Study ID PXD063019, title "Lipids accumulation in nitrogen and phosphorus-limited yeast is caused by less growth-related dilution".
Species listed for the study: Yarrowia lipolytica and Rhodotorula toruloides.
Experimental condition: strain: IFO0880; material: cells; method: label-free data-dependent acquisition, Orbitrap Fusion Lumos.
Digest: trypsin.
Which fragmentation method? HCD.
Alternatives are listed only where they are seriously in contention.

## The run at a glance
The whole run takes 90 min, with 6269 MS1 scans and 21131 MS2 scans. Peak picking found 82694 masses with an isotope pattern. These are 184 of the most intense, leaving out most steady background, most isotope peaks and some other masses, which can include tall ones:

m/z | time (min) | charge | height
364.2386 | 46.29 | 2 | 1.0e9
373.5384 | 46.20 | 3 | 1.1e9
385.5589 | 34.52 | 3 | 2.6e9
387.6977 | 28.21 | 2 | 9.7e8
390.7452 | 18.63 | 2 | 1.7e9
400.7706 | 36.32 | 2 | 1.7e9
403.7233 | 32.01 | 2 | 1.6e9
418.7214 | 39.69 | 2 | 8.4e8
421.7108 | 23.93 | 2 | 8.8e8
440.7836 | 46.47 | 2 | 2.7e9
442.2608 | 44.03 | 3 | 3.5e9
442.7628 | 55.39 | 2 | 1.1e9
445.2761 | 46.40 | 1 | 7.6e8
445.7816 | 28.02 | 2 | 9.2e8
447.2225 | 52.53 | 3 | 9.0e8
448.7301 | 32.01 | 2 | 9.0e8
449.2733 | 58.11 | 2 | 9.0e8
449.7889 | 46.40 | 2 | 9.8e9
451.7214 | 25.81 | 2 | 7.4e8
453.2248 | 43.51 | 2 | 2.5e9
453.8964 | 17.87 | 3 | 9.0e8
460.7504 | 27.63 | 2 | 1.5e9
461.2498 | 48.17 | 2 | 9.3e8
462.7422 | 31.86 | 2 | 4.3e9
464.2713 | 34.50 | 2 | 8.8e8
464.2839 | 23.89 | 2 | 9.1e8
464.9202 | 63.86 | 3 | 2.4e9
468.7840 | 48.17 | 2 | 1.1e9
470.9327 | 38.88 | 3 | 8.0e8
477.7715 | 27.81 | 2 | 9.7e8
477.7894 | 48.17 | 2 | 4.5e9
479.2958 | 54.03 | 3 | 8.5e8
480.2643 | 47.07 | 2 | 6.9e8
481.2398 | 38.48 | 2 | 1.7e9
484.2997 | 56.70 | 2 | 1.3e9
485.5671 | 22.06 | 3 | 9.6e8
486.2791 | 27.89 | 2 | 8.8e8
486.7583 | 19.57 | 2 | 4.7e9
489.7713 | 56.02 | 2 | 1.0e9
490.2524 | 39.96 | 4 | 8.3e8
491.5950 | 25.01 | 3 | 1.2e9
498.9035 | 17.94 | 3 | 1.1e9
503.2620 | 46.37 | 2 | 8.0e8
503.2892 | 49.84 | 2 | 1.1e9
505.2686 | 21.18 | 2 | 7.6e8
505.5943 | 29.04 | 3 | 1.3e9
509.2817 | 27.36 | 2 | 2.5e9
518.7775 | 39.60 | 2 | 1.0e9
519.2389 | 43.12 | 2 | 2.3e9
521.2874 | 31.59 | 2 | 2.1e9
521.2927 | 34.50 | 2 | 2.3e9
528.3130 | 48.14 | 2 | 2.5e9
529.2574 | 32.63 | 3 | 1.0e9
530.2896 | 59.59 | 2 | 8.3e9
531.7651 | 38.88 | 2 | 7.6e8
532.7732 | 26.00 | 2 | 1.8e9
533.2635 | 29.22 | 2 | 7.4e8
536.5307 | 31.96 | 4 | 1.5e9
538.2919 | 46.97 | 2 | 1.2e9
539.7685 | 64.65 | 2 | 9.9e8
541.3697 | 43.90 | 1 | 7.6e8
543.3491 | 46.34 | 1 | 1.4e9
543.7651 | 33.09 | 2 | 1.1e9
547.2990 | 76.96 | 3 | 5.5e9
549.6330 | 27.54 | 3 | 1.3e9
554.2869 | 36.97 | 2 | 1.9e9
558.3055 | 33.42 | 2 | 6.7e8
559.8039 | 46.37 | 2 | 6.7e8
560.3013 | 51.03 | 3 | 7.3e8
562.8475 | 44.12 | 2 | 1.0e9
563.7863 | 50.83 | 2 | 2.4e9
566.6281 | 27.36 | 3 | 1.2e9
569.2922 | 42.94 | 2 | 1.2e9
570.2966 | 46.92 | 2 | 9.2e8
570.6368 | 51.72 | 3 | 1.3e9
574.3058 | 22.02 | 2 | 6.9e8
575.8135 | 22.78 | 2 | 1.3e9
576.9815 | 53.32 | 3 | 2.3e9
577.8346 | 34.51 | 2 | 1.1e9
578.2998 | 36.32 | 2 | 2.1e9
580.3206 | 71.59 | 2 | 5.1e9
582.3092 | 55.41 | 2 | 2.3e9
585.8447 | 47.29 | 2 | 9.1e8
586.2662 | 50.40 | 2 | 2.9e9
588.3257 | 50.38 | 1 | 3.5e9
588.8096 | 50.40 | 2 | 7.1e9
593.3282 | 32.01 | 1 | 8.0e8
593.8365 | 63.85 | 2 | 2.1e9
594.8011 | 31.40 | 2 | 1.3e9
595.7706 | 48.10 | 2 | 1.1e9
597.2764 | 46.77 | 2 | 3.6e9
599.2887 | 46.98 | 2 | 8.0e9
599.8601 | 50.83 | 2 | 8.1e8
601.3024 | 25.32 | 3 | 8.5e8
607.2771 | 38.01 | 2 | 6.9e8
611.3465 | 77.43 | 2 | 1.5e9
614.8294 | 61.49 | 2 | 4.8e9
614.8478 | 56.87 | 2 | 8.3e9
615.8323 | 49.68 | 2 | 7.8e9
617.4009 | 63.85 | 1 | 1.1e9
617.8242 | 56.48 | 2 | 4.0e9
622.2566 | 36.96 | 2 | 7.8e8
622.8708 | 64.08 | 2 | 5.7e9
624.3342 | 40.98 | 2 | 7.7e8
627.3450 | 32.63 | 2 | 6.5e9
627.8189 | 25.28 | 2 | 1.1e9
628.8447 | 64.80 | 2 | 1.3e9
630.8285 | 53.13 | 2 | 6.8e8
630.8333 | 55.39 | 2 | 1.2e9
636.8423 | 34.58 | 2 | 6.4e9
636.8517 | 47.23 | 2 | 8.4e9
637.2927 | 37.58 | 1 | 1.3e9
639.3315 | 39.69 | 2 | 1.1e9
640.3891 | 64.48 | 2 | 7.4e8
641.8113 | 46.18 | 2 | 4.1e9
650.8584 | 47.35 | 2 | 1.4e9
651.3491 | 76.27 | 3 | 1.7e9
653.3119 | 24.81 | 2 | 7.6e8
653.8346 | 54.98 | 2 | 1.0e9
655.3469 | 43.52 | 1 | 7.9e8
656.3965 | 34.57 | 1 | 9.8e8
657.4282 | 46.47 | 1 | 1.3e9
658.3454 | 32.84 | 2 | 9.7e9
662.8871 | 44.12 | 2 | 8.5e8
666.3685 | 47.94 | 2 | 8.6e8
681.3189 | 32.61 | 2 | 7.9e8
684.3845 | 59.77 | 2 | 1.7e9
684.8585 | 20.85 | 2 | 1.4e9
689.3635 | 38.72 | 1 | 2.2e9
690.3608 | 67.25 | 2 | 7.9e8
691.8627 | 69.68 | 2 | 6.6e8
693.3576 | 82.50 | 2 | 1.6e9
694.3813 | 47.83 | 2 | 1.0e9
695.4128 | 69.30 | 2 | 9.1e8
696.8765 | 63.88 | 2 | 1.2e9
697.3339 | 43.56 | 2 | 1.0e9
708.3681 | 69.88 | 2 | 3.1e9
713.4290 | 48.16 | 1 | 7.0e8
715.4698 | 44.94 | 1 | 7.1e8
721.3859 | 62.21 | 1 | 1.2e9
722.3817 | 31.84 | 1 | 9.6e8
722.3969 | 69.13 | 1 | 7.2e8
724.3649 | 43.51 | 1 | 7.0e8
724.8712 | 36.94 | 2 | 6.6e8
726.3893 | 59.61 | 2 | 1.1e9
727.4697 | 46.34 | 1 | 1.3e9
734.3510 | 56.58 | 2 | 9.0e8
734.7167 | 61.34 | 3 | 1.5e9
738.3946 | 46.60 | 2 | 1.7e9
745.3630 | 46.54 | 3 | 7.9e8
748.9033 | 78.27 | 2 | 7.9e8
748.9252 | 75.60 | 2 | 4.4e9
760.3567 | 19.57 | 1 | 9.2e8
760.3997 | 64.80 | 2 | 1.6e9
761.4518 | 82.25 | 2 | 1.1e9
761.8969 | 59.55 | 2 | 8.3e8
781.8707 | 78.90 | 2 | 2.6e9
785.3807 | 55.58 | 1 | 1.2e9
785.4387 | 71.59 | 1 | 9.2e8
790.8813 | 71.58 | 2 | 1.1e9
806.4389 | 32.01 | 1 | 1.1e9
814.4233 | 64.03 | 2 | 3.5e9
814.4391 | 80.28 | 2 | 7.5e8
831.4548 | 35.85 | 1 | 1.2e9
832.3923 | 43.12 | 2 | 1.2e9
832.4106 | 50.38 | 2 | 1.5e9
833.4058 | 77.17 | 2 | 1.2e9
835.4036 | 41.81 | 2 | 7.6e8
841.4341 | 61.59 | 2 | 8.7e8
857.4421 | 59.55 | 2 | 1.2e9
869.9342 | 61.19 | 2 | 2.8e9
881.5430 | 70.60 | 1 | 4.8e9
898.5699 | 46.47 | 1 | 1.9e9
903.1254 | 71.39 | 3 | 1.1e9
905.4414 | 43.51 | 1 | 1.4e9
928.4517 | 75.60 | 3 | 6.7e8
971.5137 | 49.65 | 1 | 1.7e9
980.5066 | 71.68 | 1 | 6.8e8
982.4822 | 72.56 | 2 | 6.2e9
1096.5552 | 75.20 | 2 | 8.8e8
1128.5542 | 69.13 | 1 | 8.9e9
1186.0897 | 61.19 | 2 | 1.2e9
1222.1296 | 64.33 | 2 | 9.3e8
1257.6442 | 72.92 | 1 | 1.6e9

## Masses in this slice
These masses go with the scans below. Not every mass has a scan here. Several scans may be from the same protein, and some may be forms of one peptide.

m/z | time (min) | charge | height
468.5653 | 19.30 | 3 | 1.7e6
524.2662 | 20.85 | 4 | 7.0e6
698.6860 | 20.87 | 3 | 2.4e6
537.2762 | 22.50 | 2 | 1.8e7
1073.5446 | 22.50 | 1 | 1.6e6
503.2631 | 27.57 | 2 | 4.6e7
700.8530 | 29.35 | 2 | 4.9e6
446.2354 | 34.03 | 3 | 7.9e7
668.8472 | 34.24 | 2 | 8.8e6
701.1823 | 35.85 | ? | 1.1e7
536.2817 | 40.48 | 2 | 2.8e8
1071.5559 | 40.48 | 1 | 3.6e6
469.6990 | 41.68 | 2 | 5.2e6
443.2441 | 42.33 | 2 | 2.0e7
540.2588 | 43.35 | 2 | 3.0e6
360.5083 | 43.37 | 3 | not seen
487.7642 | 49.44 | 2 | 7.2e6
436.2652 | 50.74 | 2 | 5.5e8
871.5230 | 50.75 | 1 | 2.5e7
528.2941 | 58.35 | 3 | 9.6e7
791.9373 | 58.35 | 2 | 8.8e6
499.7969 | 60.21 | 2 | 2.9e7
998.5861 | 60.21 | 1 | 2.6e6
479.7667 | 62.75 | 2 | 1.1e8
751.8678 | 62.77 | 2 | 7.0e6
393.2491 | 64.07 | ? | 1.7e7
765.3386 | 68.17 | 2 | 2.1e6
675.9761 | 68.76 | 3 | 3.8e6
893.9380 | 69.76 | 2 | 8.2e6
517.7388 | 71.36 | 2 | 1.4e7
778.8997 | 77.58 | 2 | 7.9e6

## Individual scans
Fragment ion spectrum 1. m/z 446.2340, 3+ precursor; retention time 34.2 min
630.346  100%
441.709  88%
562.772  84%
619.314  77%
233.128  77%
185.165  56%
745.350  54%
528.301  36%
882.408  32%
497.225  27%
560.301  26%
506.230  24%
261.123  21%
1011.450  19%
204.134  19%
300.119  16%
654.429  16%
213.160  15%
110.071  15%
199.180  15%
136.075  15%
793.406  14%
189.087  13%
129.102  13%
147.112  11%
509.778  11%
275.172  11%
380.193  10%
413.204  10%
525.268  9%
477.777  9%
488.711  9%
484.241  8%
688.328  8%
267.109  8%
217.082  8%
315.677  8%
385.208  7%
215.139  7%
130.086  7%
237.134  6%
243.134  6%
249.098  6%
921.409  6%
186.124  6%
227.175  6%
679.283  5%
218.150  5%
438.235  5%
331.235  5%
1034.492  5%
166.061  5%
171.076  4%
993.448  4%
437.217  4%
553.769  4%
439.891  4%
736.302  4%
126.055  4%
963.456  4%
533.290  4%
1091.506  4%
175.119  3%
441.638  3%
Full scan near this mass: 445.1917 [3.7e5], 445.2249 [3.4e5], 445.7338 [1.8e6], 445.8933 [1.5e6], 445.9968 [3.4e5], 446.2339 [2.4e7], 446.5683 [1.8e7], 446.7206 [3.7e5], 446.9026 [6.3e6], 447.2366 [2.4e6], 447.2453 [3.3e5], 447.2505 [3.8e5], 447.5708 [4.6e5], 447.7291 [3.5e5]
Best match: VLIEHGYSYAGK
How sure: 0.99
Source protein: DNA-directed RNA polymerase subunit beta (Rt10032_c15g5549, A0A511KMB6)
Fragment annotation: 110.071 [imm H], 129.102 [y1-H2O], 130.086 [y1-NH3], 136.075 [imm Y], 147.112 [y1], 185.165 [a2], 186.124 [y2-H2O], 199.180 [int LI-CO], 204.134 [y2], 213.160 [b2], 215.139 [int IE-CO], 227.175 [int LI], 243.134 [int IE], 249.098 [int EH-H2O], 267.109 [int EH], 275.172 [y3], 380.193 [int IEH], 437.217 [int IEHG], 438.235 [y4], 441.709 [y8++], 497.225 [y9-H2O++], 506.230 [y9++], 525.268 [y5], 553.769 [y10-H2O++], 562.772 [y10++], 619.314 [y11++], 688.328 [y6], 745.350 [y7], 882.408 [y8], 993.448 [y9-H2O], 1011.450 [y9]

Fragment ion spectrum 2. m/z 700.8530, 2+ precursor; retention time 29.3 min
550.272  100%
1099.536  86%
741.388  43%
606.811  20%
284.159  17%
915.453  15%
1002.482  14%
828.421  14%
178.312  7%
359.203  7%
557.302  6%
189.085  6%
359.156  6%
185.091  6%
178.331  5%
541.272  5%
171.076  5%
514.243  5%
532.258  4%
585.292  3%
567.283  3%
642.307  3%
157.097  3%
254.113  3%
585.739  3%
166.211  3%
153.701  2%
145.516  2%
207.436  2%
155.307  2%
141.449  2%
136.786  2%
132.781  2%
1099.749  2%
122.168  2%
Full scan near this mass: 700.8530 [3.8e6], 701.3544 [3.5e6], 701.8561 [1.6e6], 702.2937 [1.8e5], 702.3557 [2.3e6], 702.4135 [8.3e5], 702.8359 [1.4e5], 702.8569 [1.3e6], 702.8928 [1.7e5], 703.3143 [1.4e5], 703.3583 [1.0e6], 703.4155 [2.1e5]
Best match: STLPSSSPSPTPSR
How sure: 0.99
Source protein: BY PROTMAP: gi|342320437|gb|EGU12377.1| Transducin family protein/WD-40 repeat family protein [Rhodotorula glutinis ATCC 204091] (FGENESH: predicted gene_7.357, A0A0K3CLM5)
Fragment annotation: 157.097 [int PS-CO], 171.076 [b2-H2O], 185.091 [int PS], 189.085 [b2], 284.159 [b3-H2O], 359.156 [int PSSS], 359.203 [y3], 541.272 [y11-H2O++], 550.272 [y11++], 557.302 [y5], 606.811 [y12++], 642.307 [b7-H2O], 741.388 [y7], 828.421 [y8], 915.453 [y9], 1002.482 [y10], 1099.536 [y11]

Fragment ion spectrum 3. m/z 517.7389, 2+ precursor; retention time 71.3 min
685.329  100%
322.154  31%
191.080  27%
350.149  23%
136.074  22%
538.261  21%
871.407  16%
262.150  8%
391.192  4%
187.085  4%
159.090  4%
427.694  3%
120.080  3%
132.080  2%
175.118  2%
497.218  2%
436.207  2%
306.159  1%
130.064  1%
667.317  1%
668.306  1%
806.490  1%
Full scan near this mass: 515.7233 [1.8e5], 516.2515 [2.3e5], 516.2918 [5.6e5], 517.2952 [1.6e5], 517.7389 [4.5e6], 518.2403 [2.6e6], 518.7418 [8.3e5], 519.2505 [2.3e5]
Best match: YWFFESR
How sure: 0.99
Source protein: Carboxypeptidase (AAT19DRAFT_15894, A0A2T0A546)
Fragment annotation: 120.080 [imm F], 136.074 [imm Y], 159.090 [imm W], 175.118 [y1], 262.150 [y2], 322.154 [a2], 350.149 [b2], 391.192 [y3], 427.694 [y6-NH3++], 436.207 [y6++], 497.218 [b3], 538.261 [y4], 667.317 [y5-H2O], 668.306 [y5-NH3], 685.329 [y5], 871.407 [y6]

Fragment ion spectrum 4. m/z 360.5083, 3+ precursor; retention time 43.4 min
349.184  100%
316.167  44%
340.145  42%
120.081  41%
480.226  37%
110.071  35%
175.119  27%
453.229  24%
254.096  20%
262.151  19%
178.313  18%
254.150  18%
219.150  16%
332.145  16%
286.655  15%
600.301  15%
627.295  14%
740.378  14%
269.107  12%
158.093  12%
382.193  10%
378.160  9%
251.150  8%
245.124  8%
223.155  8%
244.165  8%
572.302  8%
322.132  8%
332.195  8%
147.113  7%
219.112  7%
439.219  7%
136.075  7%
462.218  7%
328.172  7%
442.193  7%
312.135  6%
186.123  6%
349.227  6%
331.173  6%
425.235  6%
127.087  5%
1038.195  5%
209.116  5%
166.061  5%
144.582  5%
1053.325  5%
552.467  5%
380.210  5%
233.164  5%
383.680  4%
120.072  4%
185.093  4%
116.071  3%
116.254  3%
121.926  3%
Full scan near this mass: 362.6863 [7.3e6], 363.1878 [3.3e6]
Best match: AMHLFMSSR
How sure: 0.99
Source protein: Uncharacterized protein (FGENESH: predicted gene_2.516, A0A0K3CE73)
Fragment annotation: 110.071 [imm H], 120.081 [imm F], 158.093 [y1-NH3], 175.119 [y1], 223.155 [int HL-CO], 245.124 [y2-NH3], 251.150 [int HL], 262.151 [y2], 269.107 [int MH], 322.132 [b3-H2O], 331.173 [y3-H2O], 340.145 [b3], 349.184 [y3], 382.193 [int MHL], 425.235 [a4], 439.219 [y7++], 453.229 [b4], 462.218 [y4-H2O], 480.226 [y4], 572.302 [a5], 600.301 [b5], 627.295 [y5], 740.378 [y6]

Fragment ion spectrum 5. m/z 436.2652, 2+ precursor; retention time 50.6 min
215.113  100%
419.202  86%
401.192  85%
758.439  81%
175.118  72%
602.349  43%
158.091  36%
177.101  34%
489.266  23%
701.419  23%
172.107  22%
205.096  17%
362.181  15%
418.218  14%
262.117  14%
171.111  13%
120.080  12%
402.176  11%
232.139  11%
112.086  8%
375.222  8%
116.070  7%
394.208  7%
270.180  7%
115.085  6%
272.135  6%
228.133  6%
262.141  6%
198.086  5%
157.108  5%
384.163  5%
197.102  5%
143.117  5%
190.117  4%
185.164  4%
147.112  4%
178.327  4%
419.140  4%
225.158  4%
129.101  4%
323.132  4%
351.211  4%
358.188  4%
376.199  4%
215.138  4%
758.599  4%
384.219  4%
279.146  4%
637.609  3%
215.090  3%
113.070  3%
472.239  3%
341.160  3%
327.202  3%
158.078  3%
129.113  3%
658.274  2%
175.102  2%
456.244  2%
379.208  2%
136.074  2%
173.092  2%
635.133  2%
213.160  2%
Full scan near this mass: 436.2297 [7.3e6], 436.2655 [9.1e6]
Best match: LGVINLDK
How sure: 0.99
Source protein: H/ACA ribonucleoprotein complex subunit CBF5 (FGENESH: predicted gene_7.403, A0A0K3CHP3)
Fragment annotation: 129.101 [y1-H2O], 143.117 [a2], 147.112 [y1], 171.111 [b2], 262.141 [y2], 270.180 [b3], 327.202 [int VIN], 351.211 [y6++], 375.222 [y3], 456.244 [int INLD], 472.239 [y4-NH3], 489.266 [y4], 602.349 [y5], 701.419 [y6], 758.439 [y7]

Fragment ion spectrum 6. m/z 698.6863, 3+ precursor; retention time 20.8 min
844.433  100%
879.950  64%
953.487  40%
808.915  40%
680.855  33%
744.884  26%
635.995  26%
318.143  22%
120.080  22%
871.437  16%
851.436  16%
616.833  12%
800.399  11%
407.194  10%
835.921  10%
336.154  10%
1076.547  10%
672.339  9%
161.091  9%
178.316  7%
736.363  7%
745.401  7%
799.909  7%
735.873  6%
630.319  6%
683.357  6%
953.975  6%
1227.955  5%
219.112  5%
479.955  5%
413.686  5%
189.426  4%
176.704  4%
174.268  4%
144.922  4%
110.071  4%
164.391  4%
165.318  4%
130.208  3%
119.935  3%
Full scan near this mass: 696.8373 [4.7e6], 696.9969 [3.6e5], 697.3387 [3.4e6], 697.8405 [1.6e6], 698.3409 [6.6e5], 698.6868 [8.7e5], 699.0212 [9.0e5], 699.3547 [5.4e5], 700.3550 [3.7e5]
Best match: STFAAQQQRPQPAEAAQHK
How sure: 0.99
Source protein: Uncharacterized protein (FGENESH: predicted gene_9.200, A0A0K3CJ72)
Fragment annotation: 110.071 [imm H], 120.080 [imm F], 161.091 [a2], 219.112 [int FA], 318.143 [b3-H2O], 336.154 [b3], 407.194 [b4], 616.833 [y11++], 635.995 [y17+++], 672.339 [y12-NH3++], 680.855 [y12++], 735.873 [y13-H2O++], 736.363 [y7-H2O], 744.884 [y13++], 799.909 [y14-H2O++], 800.399 [y14-NH3++], 808.915 [y14++], 835.921 [y15-NH3++], 844.433 [y15++], 851.436 [y8], 871.437 [y16-NH3++], 879.950 [y16++], 953.487 [y17++], 1076.547 [y10]

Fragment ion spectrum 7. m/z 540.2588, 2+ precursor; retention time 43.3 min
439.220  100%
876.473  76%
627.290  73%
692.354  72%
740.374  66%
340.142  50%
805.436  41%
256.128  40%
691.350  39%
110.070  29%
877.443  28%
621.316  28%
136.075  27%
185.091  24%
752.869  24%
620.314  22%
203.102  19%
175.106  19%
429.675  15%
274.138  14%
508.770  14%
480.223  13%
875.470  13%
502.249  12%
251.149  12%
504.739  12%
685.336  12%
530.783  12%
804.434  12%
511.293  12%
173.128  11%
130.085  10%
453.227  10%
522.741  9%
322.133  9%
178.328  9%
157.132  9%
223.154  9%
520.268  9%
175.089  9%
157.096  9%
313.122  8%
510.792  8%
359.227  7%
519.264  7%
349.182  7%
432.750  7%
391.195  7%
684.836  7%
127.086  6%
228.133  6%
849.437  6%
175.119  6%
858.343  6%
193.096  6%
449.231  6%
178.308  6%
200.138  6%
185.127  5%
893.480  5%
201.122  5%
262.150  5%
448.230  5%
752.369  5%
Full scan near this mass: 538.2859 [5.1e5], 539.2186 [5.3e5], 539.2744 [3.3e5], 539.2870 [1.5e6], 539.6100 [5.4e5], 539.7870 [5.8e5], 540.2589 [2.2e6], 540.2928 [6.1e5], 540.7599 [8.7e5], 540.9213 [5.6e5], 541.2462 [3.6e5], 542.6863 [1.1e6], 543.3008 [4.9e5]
The same neutral mass as scan 4, in a different charge state and at about the same time. Shared peaks include scan 4's b4, y1, y2, y3, y4, y5, y6 and y7++.
Best match: AMHLFMSSR
How sure: 0.99
Source protein: Uncharacterized protein (FGENESH: predicted gene_2.516, A0A0K3CE73)
Fragment annotation: 110.070 [imm H], 175.089 [a2], 175.119 [y1], 262.150 [y2], 322.133 [b3-H2O], 340.142 [b3], 349.182 [y3], 439.220 [y7++], 453.227 [b4], 480.223 [y4], 504.739 [y8++], 627.290 [y5], 740.374 [y6]

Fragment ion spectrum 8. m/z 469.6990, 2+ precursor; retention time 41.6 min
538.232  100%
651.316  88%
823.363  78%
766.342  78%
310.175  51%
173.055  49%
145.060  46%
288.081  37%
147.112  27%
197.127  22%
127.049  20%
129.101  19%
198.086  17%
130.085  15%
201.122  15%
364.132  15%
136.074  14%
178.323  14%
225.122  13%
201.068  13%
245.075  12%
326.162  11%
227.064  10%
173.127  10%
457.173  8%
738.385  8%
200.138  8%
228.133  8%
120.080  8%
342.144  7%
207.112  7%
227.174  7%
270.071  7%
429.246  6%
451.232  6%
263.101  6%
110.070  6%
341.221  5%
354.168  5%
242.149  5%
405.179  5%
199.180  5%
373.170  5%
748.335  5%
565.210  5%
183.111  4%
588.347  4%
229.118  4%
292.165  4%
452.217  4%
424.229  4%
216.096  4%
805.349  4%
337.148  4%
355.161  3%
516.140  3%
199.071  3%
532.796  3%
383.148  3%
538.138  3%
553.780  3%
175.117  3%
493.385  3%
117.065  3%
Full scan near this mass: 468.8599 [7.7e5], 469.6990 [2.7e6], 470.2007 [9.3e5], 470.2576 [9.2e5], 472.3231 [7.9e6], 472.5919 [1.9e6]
Best match: DGDLC(nem)YK
How sure: 0.99
Source protein: Carboxypeptidase (AAT19DRAFT_15894, A0A2T0A546)
Fragment annotation: 129.101 [y1-H2O], 130.085 [y1-NH3], 136.074 [imm Y], 145.060 [a2], 147.112 [y1], 173.055 [b2], 201.122 [int DL-CO], 229.118 [int DL], 270.071 [b3-H2O], 288.081 [b3], 292.165 [y2-H2O], 310.175 [y2], 326.162 [y4++], 342.144 [int LC(nem)], 457.173 [int DLC(nem)], 538.232 [y3], 651.316 [y4], 748.335 [y5-H2O], 766.342 [y5], 805.349 [y6-H2O], 823.363 [y6]

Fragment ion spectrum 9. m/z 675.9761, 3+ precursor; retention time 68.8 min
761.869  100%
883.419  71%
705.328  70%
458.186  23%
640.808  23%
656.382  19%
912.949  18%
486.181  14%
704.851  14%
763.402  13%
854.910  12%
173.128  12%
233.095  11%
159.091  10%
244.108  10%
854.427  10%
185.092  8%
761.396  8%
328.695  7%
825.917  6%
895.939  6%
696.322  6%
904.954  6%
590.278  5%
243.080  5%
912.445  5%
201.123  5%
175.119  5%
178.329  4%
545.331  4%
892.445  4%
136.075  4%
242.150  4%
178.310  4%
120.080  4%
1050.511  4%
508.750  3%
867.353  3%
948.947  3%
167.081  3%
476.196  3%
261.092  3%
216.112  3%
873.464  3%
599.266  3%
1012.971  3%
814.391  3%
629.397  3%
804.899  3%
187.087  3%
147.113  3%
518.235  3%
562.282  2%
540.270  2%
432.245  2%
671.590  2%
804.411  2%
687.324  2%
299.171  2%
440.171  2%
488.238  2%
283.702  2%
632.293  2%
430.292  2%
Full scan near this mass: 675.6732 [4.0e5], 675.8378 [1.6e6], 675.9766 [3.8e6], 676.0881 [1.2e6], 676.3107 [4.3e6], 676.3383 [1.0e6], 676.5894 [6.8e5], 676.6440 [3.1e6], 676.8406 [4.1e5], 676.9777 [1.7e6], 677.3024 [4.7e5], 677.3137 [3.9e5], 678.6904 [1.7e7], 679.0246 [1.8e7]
Best match: EMGWIETYMNDPEVRR
How sure: 0.99
Source protein: Carboxypeptidase (AAT19DRAFT_15894, A0A2T0A546)
Fragment annotation: 136.075 [imm Y], 159.091 [imm W], 175.119 [y1], 216.112 [int GW-CO], 233.095 [a2], 243.080 [b2-H2O], 244.108 [int GW], 261.092 [b2], 328.695 [y5++], 430.292 [y3], 486.181 [b4-H2O], 508.750 [y8++], 590.278 [y9++], 599.266 [b5-H2O], 632.293 [y10-NH3++], 640.808 [y10++], 656.382 [y5], 696.322 [y11-H2O++], 705.328 [y11++], 761.869 [y12++], 854.910 [y13++], 883.419 [y14++], 948.947 [y15++]
Apparently also in the isolation window: LQAESGRPHFVEGLEGTESMLDAVK (4+, m/z 675.84): 147.113 [y1], 242.150 [b2], 432.245 [y4], 545.331 [y5], 763.402 [y7], 892.445 [y8], 1050.511 [y10]

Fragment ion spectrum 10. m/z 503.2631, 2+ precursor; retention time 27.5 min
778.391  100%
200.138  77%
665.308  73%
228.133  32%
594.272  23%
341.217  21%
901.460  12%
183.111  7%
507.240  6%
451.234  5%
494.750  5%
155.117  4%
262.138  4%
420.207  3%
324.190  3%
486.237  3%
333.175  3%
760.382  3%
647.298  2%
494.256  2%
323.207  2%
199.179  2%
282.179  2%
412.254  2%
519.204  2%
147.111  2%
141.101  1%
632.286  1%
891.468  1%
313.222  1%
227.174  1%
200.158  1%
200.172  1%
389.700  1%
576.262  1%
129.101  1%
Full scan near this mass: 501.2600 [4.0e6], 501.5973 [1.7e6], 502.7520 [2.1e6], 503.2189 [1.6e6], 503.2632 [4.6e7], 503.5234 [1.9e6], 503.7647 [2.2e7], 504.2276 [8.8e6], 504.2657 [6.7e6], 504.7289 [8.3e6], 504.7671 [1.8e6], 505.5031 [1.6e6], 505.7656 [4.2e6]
Best match: NLLASSSADK
How sure: 0.99
Source protein: BY PROTMAP: gi|342320437|gb|EGU12377.1| Transducin family protein/WD-40 repeat family protein [Rhodotorula glutinis ATCC 204091] (FGENESH: predicted gene_7.357, A0A0K3CLM5)
Fragment annotation: 129.101 [y1-H2O], 147.111 [y1], 199.179 [int LL-CO], 200.138 [a2], 227.174 [int LL], 228.133 [b2], 262.138 [y2], 313.222 [a3], 323.207 [b3-H2O], 324.190 [b3-NH3], 333.175 [y3], 341.217 [b3], 389.700 [y8++], 412.254 [b4], 420.207 [y4], 494.256 [p-H2O++], 494.750 [p-NH3++], 507.240 [y5], 576.262 [y6-H2O], 594.272 [y6], 647.298 [y7-H2O], 665.308 [y7], 760.382 [y8-H2O], 778.391 [y8], 891.468 [y9]

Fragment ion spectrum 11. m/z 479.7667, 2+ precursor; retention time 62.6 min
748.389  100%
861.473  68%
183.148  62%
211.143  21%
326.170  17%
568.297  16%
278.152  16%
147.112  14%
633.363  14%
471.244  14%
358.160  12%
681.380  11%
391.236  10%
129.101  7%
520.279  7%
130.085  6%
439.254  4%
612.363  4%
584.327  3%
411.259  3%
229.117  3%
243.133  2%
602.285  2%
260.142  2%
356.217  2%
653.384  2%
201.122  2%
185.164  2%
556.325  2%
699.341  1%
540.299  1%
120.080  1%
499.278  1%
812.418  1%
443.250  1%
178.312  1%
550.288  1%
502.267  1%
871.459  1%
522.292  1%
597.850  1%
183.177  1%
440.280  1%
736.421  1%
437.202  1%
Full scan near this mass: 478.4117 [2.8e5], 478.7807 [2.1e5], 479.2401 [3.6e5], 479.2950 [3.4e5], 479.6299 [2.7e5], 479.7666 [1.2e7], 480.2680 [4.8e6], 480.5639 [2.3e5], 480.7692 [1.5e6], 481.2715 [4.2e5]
Best match: PLDIEIMK
How sure: 0.99
Source protein: RHTO0S24e01178g1_1 (RHTO0S_24e01178g, A0A061BML1)
Fragment annotation: 129.101 [y1-H2O], 130.085 [y1-NH3], 147.112 [y1], 183.148 [a2], 201.122 [int LD-CO], 211.143 [b2], 229.117 [int LD], 243.133 [int IE], 260.142 [y2-H2O], 278.152 [y2], 326.170 [b3], 356.217 [int IEI], 358.160 [int DIE], 391.236 [y3], 411.259 [a4], 439.254 [b4], 471.244 [int LDIE], 502.267 [y4-H2O], 520.279 [y4], 540.299 [a5], 550.288 [b5-H2O], 568.297 [b5], 633.363 [y5], 653.384 [a6], 681.380 [b6], 748.389 [y6], 812.418 [b7], 861.473 [y7]

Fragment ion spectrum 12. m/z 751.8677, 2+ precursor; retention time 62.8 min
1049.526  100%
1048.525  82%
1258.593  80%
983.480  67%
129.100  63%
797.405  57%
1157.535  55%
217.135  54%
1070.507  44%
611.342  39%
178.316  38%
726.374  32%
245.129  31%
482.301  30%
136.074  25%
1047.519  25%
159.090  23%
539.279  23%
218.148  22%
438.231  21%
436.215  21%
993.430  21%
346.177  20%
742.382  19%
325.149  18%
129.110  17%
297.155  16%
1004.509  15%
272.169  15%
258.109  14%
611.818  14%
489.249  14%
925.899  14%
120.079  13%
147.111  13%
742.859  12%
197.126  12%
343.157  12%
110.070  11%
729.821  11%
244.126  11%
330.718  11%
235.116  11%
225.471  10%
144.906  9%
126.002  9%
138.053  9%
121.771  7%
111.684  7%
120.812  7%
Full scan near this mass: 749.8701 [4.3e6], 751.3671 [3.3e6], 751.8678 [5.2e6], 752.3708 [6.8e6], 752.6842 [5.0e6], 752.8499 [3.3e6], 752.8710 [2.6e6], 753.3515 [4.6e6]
Best match: MLTSSWADEPLPR
How sure: 0.99
Source protein: RING-type E3 ubiquitin transferase (cysteine targeting) (RHTO0S_01e08570g, A0A061AE90)
Fragment annotation: 129.110 [imm R], 159.090 [imm W], 217.135 [a2], 245.129 [b2], 272.169 [y2], 346.177 [b3], 482.301 [y4], 611.342 [y5], 726.374 [y6], 742.859 [p-H2O++], 797.405 [y7], 983.480 [y8], 1070.507 [y9], 1157.535 [y10], 1258.593 [y11]

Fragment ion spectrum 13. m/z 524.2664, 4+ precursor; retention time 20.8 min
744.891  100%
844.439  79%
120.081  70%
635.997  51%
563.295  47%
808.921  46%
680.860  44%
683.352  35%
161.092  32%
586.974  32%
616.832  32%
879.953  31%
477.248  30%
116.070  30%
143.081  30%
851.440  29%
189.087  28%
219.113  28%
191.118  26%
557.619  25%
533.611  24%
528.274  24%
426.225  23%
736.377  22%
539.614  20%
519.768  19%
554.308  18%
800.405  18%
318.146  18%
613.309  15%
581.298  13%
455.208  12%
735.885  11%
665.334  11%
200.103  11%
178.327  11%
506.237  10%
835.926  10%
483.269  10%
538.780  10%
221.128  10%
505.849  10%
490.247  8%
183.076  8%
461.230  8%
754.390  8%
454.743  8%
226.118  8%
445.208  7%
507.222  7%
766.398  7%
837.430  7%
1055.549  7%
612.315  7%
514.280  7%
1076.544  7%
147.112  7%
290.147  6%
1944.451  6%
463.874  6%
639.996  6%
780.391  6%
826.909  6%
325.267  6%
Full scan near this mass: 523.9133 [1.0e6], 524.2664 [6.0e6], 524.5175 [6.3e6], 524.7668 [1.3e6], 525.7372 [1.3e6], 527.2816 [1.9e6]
The same neutral mass as scan 6, in a different charge state and at about the same time. Shared peaks include scan 6's y10, y11++, y12++, y13++, y14++, y15++, y16++ and y17+++.
Best match: STFAAQQQRPQPAEAAQHK
How sure: 0.99
Source protein: Uncharacterized protein (FGENESH: predicted gene_9.200, A0A0K3CJ72)
Fragment annotation: 120.081 [imm F], 143.081 [int AA], 147.112 [y1], 161.092 [a2], 189.087 [b2], 191.118 [int FA-CO], 200.103 [int AQ], 219.113 [int FA], 226.118 [int PQ], 318.146 [b3-H2O], 426.225 [y8++], 477.248 [y17++++], 483.269 [y4], 519.768 [p-H2O++++], 538.780 [y10++], 539.614 [y14+++], 554.308 [y5], 563.295 [y15+++], 586.974 [y16+++], 613.309 [b11-H2O++], 616.832 [y11++], 635.997 [y17+++], 665.334 [y6-H2O], 680.860 [y12++], 683.352 [y6], 735.885 [y13-H2O++], 736.377 [y7-H2O], 744.891 [y13++], 754.390 [y7], 800.405 [y14-NH3++], 808.921 [y14++], 835.926 [y15-NH3++], 844.439 [y15++], 851.440 [y8], 879.953 [y16++], 1076.544 [y10]

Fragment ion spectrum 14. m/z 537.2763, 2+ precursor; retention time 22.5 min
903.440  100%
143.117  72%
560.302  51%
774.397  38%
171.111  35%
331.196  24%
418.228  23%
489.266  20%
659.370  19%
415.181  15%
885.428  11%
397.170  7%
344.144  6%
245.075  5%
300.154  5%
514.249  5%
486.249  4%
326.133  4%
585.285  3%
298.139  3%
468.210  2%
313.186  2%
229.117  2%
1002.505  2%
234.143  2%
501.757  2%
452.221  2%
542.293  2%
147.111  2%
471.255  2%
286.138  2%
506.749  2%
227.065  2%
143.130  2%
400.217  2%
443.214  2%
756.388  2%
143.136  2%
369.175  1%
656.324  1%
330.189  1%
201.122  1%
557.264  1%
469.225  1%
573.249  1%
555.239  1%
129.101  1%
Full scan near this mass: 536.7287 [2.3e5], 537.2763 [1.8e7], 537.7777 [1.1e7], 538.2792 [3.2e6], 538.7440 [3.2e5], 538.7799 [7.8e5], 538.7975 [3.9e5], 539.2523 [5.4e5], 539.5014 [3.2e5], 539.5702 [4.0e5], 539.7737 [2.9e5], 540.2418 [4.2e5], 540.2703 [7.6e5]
Best match: AVEDVAASPSK
How sure: 0.99
Source protein: H/ACA ribonucleoprotein complex subunit CBF5 (FGENESH: predicted gene_7.403, A0A0K3CHP3)
Fragment annotation: 129.101 [y1-H2O], 143.117 [a2], 147.111 [y1], 171.111 [b2], 201.122 [int VE-CO], 227.065 [int ED-H2O], 229.117 [int VE], 234.143 [y2], 245.075 [int ED], 286.138 [int DVA], 300.154 [b3], 313.186 [y3-H2O], 326.133 [int VED-H2O], 330.189 [y7++], 331.196 [y3], 344.144 [int VED], 397.170 [b4-H2O], 400.217 [y4-H2O], 415.181 [b4], 418.228 [y4], 443.214 [y9-H2O++], 452.221 [y9++], 471.255 [y5-H2O], 489.266 [y5], 501.757 [y10++], 514.249 [b5], 542.293 [y6-H2O], 560.302 [y6], 585.285 [b6], 656.324 [b7], 659.370 [y7], 756.388 [y8-H2O], 774.397 [y8], 885.428 [y9-H2O], 903.440 [y9], 1002.505 [y10]

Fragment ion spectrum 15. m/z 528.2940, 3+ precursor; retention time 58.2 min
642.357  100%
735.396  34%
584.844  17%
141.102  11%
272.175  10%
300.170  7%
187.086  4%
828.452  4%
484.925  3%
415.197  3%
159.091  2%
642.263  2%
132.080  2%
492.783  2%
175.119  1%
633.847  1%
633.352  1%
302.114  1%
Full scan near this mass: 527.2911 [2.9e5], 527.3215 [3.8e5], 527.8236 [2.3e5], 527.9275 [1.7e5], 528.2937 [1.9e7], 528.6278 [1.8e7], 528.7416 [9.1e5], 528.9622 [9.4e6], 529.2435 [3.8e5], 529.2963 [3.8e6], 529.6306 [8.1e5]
Best match: LWDLARPTSSPALR
How sure: 0.90
Source protein: BY PROTMAP: gi|342320437|gb|EGU12377.1| Transducin family protein/WD-40 repeat family protein [Rhodotorula glutinis ATCC 204091] (FGENESH: predicted gene_7.357, A0A0K3CLM5)
Fragment annotation: 159.091 [imm W], 175.119 [y1], 272.175 [a2], 300.170 [b2], 302.114 [int WD], 415.197 [b3], 492.783 [y9++], 584.844 [y11++], 633.352 [y12-H2O++], 633.847 [y12-NH3++], 642.357 [y12++], 735.396 [y13++], 828.452 [y8]

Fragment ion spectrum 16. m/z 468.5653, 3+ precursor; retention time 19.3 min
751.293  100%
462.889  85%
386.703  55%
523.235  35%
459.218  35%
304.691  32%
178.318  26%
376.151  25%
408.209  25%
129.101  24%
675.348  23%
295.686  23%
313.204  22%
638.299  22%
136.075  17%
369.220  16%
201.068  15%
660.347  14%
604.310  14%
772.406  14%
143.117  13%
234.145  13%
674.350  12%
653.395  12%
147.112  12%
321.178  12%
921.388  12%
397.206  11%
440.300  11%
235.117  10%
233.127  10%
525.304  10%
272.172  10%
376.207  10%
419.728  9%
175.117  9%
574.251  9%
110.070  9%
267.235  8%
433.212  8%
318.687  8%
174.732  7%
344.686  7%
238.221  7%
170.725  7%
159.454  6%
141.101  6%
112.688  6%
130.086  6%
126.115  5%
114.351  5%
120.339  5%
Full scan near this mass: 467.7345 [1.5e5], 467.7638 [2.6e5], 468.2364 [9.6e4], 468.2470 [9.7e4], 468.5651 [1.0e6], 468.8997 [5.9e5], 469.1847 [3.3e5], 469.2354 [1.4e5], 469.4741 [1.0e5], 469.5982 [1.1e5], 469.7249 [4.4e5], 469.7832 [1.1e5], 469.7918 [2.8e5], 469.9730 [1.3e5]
Best match: KKPEGLC(nem)DSSSK
How sure: 0.99
Source protein: Carboxypeptidase (AAT19DRAFT_15894, A0A2T0A546)
Fragment annotation: 129.101 [b2++], 130.086 [y1-NH3], 147.112 [y1], 234.145 [y2], 318.687 [b6-NH3++], 321.178 [y3], 376.151 [y6++], 397.206 [int PEGL], 408.209 [y4], 462.889 [p-NH3+++], 523.235 [y5], 574.251 [y10++], 638.299 [y11++], 653.395 [b6], 751.293 [y6], 921.388 [y8]

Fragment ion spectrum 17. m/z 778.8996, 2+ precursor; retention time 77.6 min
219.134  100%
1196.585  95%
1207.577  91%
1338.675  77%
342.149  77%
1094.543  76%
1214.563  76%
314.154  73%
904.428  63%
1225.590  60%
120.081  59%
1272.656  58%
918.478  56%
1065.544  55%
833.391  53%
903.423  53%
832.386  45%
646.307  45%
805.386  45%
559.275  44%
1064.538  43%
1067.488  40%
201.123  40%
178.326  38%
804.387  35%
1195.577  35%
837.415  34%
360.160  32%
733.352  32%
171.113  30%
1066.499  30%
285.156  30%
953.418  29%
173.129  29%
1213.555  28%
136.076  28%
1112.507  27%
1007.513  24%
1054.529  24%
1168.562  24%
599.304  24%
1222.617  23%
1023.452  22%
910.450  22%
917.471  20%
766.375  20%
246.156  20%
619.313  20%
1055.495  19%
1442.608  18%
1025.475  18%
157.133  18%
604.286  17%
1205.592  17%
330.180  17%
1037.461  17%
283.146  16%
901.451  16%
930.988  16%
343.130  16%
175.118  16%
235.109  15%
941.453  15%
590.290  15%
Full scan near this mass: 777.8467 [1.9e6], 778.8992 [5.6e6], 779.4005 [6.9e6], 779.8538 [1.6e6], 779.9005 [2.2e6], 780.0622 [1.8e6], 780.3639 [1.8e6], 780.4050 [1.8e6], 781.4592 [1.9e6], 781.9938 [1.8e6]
Best match: VANPEYHVDSILSL
How sure: 0.99
Source protein: BY PROTMAP: gi|342320437|gb|EGU12377.1| Transducin family protein/WD-40 repeat family protein [Rhodotorula glutinis ATCC 204091] (FGENESH: predicted gene_7.357, A0A0K3CLM5)
Fragment annotation: 136.076 [imm Y], 171.113 [b2], 201.123 [y2-H2O], 219.134 [y2], 285.156 [b3], 604.286 [b11-H2O++], 910.450 [b8], 1025.475 [b9], 1112.507 [b10], 1207.577 [b11-H2O], 1225.590 [b11], 1272.656 [y11], 1338.675 [b12]

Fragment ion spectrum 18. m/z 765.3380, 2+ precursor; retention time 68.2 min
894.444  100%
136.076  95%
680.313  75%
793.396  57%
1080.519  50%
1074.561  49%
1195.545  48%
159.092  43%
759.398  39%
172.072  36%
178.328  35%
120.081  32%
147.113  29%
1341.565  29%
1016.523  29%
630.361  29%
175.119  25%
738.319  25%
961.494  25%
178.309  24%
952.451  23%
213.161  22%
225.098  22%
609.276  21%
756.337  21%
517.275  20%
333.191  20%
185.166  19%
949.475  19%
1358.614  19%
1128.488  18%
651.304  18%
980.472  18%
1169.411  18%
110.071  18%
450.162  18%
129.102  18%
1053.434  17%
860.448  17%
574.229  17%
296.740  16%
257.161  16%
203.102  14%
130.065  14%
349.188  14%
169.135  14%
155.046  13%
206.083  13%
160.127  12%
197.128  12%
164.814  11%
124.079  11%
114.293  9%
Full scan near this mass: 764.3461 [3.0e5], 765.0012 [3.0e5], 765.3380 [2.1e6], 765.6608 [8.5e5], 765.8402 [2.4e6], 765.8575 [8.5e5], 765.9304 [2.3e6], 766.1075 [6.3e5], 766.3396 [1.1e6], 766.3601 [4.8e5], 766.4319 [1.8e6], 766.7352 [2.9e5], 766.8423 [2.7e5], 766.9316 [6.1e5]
Best match: GNYDWTIAM(ox)EWK
How sure: 0.99
Source protein: Carboxypeptidase (AAT19DRAFT_15894, A0A2T0A546)
Fragment annotation: 129.102 [y1-H2O], 136.076 [imm Y], 147.113 [y1], 155.046 [b2-NH3], 159.092 [imm W], 172.072 [b2], 333.191 [y2], 450.162 [b4], 609.276 [y4], 680.313 [y5], 756.337 [p-H2O++], 793.396 [y6], 894.444 [y7], 1016.523 [y8-CH4SO], 1080.519 [y8], 1195.545 [y9], 1341.565 [y10-NH3], 1358.614 [y10]

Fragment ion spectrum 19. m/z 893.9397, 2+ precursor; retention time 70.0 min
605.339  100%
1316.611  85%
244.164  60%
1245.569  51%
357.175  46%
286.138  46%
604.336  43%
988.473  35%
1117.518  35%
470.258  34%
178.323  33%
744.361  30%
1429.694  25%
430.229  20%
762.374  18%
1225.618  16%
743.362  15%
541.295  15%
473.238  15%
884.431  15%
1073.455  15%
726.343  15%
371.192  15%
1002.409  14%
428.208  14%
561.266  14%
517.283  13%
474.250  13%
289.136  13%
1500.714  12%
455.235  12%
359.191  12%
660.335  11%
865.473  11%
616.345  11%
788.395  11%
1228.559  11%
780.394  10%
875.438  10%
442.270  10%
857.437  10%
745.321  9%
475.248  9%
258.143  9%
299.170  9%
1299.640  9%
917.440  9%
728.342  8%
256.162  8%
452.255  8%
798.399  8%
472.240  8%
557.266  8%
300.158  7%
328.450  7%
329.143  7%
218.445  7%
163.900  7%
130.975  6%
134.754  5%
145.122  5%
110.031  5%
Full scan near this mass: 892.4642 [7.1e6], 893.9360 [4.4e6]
Best match: ADVALAQEAEQVMADPK isolated at M+1
How sure: 0.99
Source protein: BY PROTMAP: gi|342320437|gb|EGU12377.1| Transducin family protein/WD-40 repeat family protein [Rhodotorula glutinis ATCC 204091] (FGENESH: predicted gene_7.357, A0A0K3CLM5)
Fragment annotation: 244.164 [y2], 256.162 [int ALA], 258.143 [a3], 286.138 [b3], 329.143 [int AQE], 357.175 [b4], 359.191 [y3], 430.229 [y4], 470.258 [b5], 541.295 [b6], 561.266 [y5], 660.335 [y6], 780.394 [b8-H2O], 788.395 [y7], 798.399 [b8], 884.431 [p-H2O++], 917.440 [y8], 988.473 [y9], 1117.518 [y10], 1228.559 [y11-NH3], 1245.569 [y11], 1316.611 [y12], 1429.694 [y13], 1500.714 [y14]

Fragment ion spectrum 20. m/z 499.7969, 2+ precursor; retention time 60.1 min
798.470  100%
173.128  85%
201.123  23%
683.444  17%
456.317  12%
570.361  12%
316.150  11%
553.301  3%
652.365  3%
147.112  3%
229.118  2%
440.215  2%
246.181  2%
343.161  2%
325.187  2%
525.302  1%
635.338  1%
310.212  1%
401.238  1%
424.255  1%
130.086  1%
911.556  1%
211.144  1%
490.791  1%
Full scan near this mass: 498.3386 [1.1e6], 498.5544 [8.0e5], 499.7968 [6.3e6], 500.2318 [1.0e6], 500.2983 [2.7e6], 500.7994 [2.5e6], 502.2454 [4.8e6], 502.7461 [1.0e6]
Best match: SLDINPLVK
How sure: 0.99
Source protein: BY PROTMAP: gi|342320437|gb|EGU12377.1| Transducin family protein/WD-40 repeat family protein [Rhodotorula glutinis ATCC 204091] (FGENESH: predicted gene_7.357, A0A0K3CLM5)
Fragment annotation: 130.086 [y1-NH3], 147.112 [y1], 173.128 [a2], 201.123 [b2], 211.144 [int PL], 229.118 [int LD], 246.181 [y2], 310.212 [int PLV], 316.150 [b3], 325.187 [int INP], 343.161 [int DIN], 424.255 [int NPLV], 440.215 [int DINP], 456.317 [y4], 490.791 [p-H2O++], 570.361 [y5], 683.444 [y6], 798.470 [y7], 911.556 [y8]

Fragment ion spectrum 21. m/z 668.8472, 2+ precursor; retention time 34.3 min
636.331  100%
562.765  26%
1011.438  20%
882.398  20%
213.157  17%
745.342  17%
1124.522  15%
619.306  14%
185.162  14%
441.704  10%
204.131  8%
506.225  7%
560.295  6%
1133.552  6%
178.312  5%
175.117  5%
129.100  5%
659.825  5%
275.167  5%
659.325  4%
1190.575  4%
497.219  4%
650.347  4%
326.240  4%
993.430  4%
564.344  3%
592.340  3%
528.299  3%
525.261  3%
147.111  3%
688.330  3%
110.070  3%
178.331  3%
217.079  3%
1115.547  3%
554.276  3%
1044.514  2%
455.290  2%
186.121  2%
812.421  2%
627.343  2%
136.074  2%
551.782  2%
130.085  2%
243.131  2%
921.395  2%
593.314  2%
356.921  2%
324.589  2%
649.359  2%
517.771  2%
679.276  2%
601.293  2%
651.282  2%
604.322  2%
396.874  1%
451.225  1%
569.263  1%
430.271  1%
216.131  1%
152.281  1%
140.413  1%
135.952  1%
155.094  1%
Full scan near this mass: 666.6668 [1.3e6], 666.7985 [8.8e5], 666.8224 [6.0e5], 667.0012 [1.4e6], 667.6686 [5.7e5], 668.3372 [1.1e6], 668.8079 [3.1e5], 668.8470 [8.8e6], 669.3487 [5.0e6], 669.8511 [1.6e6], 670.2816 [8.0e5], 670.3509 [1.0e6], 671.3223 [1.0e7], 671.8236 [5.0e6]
Same neutral mass as scan 1, in a different charge state and at about the same time. Recurring here: scan 1's y6, y7, y8, y8++, y9, y9++, y10++ and y11++.
Best match: VLIEHGYSYAGK
How sure: 0.99
Source protein: DNA-directed RNA polymerase subunit beta (Rt10032_c15g5549, A0A511KMB6)
Fragment annotation: 110.070 [imm H], 129.100 [y1-H2O], 130.085 [y1-NH3], 136.074 [imm Y], 147.111 [y1], 185.162 [a2], 186.121 [y2-H2O], 204.131 [y2], 213.157 [b2], 243.131 [int IE], 275.167 [y3], 326.240 [b3], 441.704 [y8++], 497.219 [y9-H2O++], 506.225 [y9++], 525.261 [y5], 562.765 [y10++], 564.344 [a5], 592.340 [b5], 619.306 [y11++], 649.359 [b6], 688.330 [y6], 745.342 [y7], 812.421 [b7], 882.398 [y8], 993.430 [y9-H2O], 1011.438 [y9], 1044.514 [b9-H2O], 1115.547 [b10-H2O], 1124.522 [y10], 1133.552 [b10], 1190.575 [b11]

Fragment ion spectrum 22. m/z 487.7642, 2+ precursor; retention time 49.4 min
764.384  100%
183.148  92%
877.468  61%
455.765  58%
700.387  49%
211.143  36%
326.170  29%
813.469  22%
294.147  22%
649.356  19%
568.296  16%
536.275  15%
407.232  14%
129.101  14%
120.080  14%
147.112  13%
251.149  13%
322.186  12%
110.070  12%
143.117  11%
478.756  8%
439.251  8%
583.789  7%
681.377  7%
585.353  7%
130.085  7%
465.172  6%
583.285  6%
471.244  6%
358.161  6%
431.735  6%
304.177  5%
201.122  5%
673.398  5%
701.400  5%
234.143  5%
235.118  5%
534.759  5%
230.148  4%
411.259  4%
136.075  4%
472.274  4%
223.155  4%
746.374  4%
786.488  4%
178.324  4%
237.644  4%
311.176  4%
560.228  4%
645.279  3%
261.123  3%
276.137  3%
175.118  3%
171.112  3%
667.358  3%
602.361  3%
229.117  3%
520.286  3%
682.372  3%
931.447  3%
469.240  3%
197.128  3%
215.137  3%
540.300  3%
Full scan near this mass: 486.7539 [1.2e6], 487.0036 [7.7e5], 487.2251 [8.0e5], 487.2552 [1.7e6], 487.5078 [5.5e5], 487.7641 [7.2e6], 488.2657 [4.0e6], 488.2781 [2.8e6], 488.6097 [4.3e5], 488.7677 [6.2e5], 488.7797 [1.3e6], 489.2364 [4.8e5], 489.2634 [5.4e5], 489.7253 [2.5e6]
Compared with scan 11, the neutral mass is about 16.00 Da heavier. The peaks in common include that scan's b2, b3, b4, b5, b6 and y1. Moved by the same mass: scan 11's y2 to 294.147, y3 to 407.232, y4 to 536.275, y5 to 649.356, y6 to 764.384.
Best match: PLDIEIM(ox)K
How sure: 0.99
Source protein: RHTO0S24e01178g1_1 (RHTO0S_24e01178g, A0A061BML1)
Fragment annotation: 129.101 [y1-H2O], 130.085 [y1-NH3], 147.112 [y1], 183.148 [a2], 201.122 [int LD-CO], 211.143 [b2], 229.117 [int LD], 230.148 [y2-CH4SO], 276.137 [y2-H2O], 294.147 [y2], 326.170 [b3], 358.161 [int DIE], 407.232 [y3], 411.259 [a4], 439.251 [b4], 455.765 [p-CH4SO++], 471.244 [int LDIE], 472.274 [y4-CH4SO], 478.756 [p-H2O++], 536.275 [y4], 540.300 [a5], 568.296 [b5], 649.356 [y5], 681.377 [b6], 700.387 [y6-CH4SO], 746.374 [y6-H2O], 764.384 [y6], 813.469 [y7-CH4SO], 877.468 [y7]

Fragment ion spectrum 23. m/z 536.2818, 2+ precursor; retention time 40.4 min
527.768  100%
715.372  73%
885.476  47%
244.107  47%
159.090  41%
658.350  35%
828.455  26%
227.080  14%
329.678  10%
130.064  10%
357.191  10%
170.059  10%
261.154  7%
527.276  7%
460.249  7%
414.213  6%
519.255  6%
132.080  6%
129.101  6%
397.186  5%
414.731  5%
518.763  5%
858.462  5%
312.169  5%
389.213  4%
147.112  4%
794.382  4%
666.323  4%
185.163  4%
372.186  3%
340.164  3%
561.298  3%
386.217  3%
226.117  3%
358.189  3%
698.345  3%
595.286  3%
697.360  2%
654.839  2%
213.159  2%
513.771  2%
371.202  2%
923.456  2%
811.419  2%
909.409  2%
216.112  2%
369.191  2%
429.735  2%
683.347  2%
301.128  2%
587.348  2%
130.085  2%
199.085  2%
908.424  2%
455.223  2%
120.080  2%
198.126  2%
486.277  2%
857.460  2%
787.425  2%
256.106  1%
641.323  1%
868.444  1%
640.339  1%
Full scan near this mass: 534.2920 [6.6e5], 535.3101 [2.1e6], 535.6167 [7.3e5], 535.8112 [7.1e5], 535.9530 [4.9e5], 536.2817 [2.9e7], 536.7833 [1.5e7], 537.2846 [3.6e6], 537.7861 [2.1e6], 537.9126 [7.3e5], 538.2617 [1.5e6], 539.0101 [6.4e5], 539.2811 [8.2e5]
Best match: WGLGPTAQNK
How sure: 0.99
Source protein: H/ACA ribonucleoprotein complex subunit CBF5 (FGENESH: predicted gene_7.403, A0A0K3CHP3)
Fragment annotation: 129.101 [y1-H2O], 130.085 [y1-NH3], 147.112 [y1], 159.090 [imm W], 216.112 [a2], 244.107 [b2], 261.154 [y2], 329.678 [y6++], 357.191 [b3], 358.189 [y7++], 371.202 [y3-H2O], 372.186 [y3-NH3], 386.217 [a4], 389.213 [y3], 414.213 [b4], 414.731 [y8++], 460.249 [y4], 527.276 [p-H2O++], 527.768 [p-NH3++], 561.298 [y5], 640.339 [y6-H2O], 641.323 [y6-NH3], 658.350 [y6], 683.347 [b7], 697.360 [y7-H2O], 698.345 [y7-NH3], 715.372 [y7], 794.382 [b8-NH3], 828.455 [y8], 868.444 [y9-NH3], 885.476 [y9], 908.424 [b9-NH3]

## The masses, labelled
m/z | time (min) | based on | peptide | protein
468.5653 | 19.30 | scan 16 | KKPEGLC(nem)DSSSK | Carboxypeptidase (A0A2T0A546)
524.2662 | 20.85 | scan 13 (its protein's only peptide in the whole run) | STFAAQQQRPQPAEAAQHK | Uncharacterized protein (A0A0K3CJ72) (rests on one peptide)
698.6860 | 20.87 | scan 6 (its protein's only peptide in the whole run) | STFAAQQQRPQPAEAAQHK | Uncharacterized protein (A0A0K3CJ72) (rests on one peptide)
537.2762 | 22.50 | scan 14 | AVEDVAASPSK | H/ACA ribonucleoprotein complex subunit CBF5 (A0A0K3CHP3)
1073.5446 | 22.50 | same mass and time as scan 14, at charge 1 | AVEDVAASPSK | H/ACA ribonucleoprotein complex subunit CBF5 (A0A0K3CHP3)
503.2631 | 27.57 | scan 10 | NLLASSSADK | BY PROTMAP: gi|342320437|gb|EGU12377.1| Transducin family protein/WD-40 repeat family protein [Rhodotorula glutinis ATCC 204091] (A0A0K3CLM5)
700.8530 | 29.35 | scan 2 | STLPSSSPSPTPSR | BY PROTMAP: gi|342320437|gb|EGU12377.1| Transducin family protein/WD-40 repeat family protein [Rhodotorula glutinis ATCC 204091] (A0A0K3CLM5)
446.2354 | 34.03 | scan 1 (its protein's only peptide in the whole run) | VLIEHGYSYAGK | DNA-directed RNA polymerase subunit beta (A0A511KMB6) (rests on one peptide)
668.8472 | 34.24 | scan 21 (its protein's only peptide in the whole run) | VLIEHGYSYAGK | DNA-directed RNA polymerase subunit beta (A0A511KMB6) (rests on one peptide)
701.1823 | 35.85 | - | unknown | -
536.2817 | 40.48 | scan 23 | WGLGPTAQNK | H/ACA ribonucleoprotein complex subunit CBF5 (A0A0K3CHP3)
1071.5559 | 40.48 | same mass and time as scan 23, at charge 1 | WGLGPTAQNK | H/ACA ribonucleoprotein complex subunit CBF5 (A0A0K3CHP3)
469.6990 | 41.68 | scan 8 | DGDLC(nem)YK | Carboxypeptidase (A0A2T0A546)
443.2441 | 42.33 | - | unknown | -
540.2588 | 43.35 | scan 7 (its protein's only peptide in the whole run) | AMHLFMSSR | Uncharacterized protein (A0A0K3CE73) (rests on one peptide)
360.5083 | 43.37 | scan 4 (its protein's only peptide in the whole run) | AMHLFMSSR | Uncharacterized protein (A0A0K3CE73) (rests on one peptide)
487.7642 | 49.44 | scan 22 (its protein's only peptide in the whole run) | PLDIEIM(ox)K | RHTO0S24e01178g1_1 (A0A061BML1) (rests on one peptide)
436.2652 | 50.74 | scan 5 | LGVINLDK | H/ACA ribonucleoprotein complex subunit CBF5 (A0A0K3CHP3)
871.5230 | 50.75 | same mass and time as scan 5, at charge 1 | LGVINLDK | H/ACA ribonucleoprotein complex subunit CBF5 (A0A0K3CHP3)
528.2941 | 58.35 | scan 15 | LWDLARPTSSPALR | BY PROTMAP: gi|342320437|gb|EGU12377.1| Transducin family protein/WD-40 repeat family protein [Rhodotorula glutinis ATCC 204091] (A0A0K3CLM5)
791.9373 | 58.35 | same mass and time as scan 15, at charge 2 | LWDLARPTSSPALR | BY PROTMAP: gi|342320437|gb|EGU12377.1| Transducin family protein/WD-40 repeat family protein [Rhodotorula glutinis ATCC 204091] (A0A0K3CLM5)
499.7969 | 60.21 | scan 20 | SLDINPLVK | BY PROTMAP: gi|342320437|gb|EGU12377.1| Transducin family protein/WD-40 repeat family protein [Rhodotorula glutinis ATCC 204091] (A0A0K3CLM5)
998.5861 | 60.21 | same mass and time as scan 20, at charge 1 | SLDINPLVK | BY PROTMAP: gi|342320437|gb|EGU12377.1| Transducin family protein/WD-40 repeat family protein [Rhodotorula glutinis ATCC 204091] (A0A0K3CLM5)
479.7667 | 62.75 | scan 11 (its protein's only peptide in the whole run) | PLDIEIMK | RHTO0S24e01178g1_1 (A0A061BML1) (rests on one peptide)
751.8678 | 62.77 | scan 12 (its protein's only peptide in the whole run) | MLTSSWADEPLPR | RING-type E3 ubiquitin transferase (cysteine targeting) (A0A061AE90) (rests on one peptide)
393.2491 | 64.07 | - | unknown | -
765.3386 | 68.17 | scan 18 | GNYDWTIAM(ox)EWK | Carboxypeptidase (A0A2T0A546)
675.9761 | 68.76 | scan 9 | EMGWIETYMNDPEVRR | Carboxypeptidase (A0A2T0A546)
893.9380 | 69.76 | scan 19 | ADVALAQEAEQVMADPK isolated at M+1 | BY PROTMAP: gi|342320437|gb|EGU12377.1| Transducin family protein/WD-40 repeat family protein [Rhodotorula glutinis ATCC 204091] (A0A0K3CLM5)
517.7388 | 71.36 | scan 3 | YWFFESR | Carboxypeptidase (A0A2T0A546)
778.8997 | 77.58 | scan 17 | VANPEYHVDSILSL | BY PROTMAP: gi|342320437|gb|EGU12377.1| Transducin family protein/WD-40 repeat family protein [Rhodotorula glutinis ATCC 204091] (A0A0K3CLM5)

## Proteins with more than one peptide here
- Scans 2, 10, 15, 17, 19 and 20: 6 peptides of BY PROTMAP: gi|342320437|gb|EGU12377.1| Transducin family protein/WD-40 repeat family protein [Rhodotorula glutinis ATCC 204091] (FGENESH: predicted gene_7.357, A0A0K3CLM5). These scans cover residues 164-180, 373-386, 689-702, 710-719, 723-736 and 845-853 of its 964 residues.
- Scans 3, 8, 9, 16 and 18: 5 peptides of Carboxypeptidase (AAT19DRAFT_15894, A0A2T0A546). These scans cover residues 94-105, 121-127, 415-437 and 497-508 of its 577 residues.
- Scans 5, 14 and 23: 3 peptides of H/ACA ribonucleoprotein complex subunit CBF5 (FGENESH: predicted gene_7.403, A0A0K3CHP3). These scans cover residues 63-70, 354-363 and 438-448 of its 490 residues.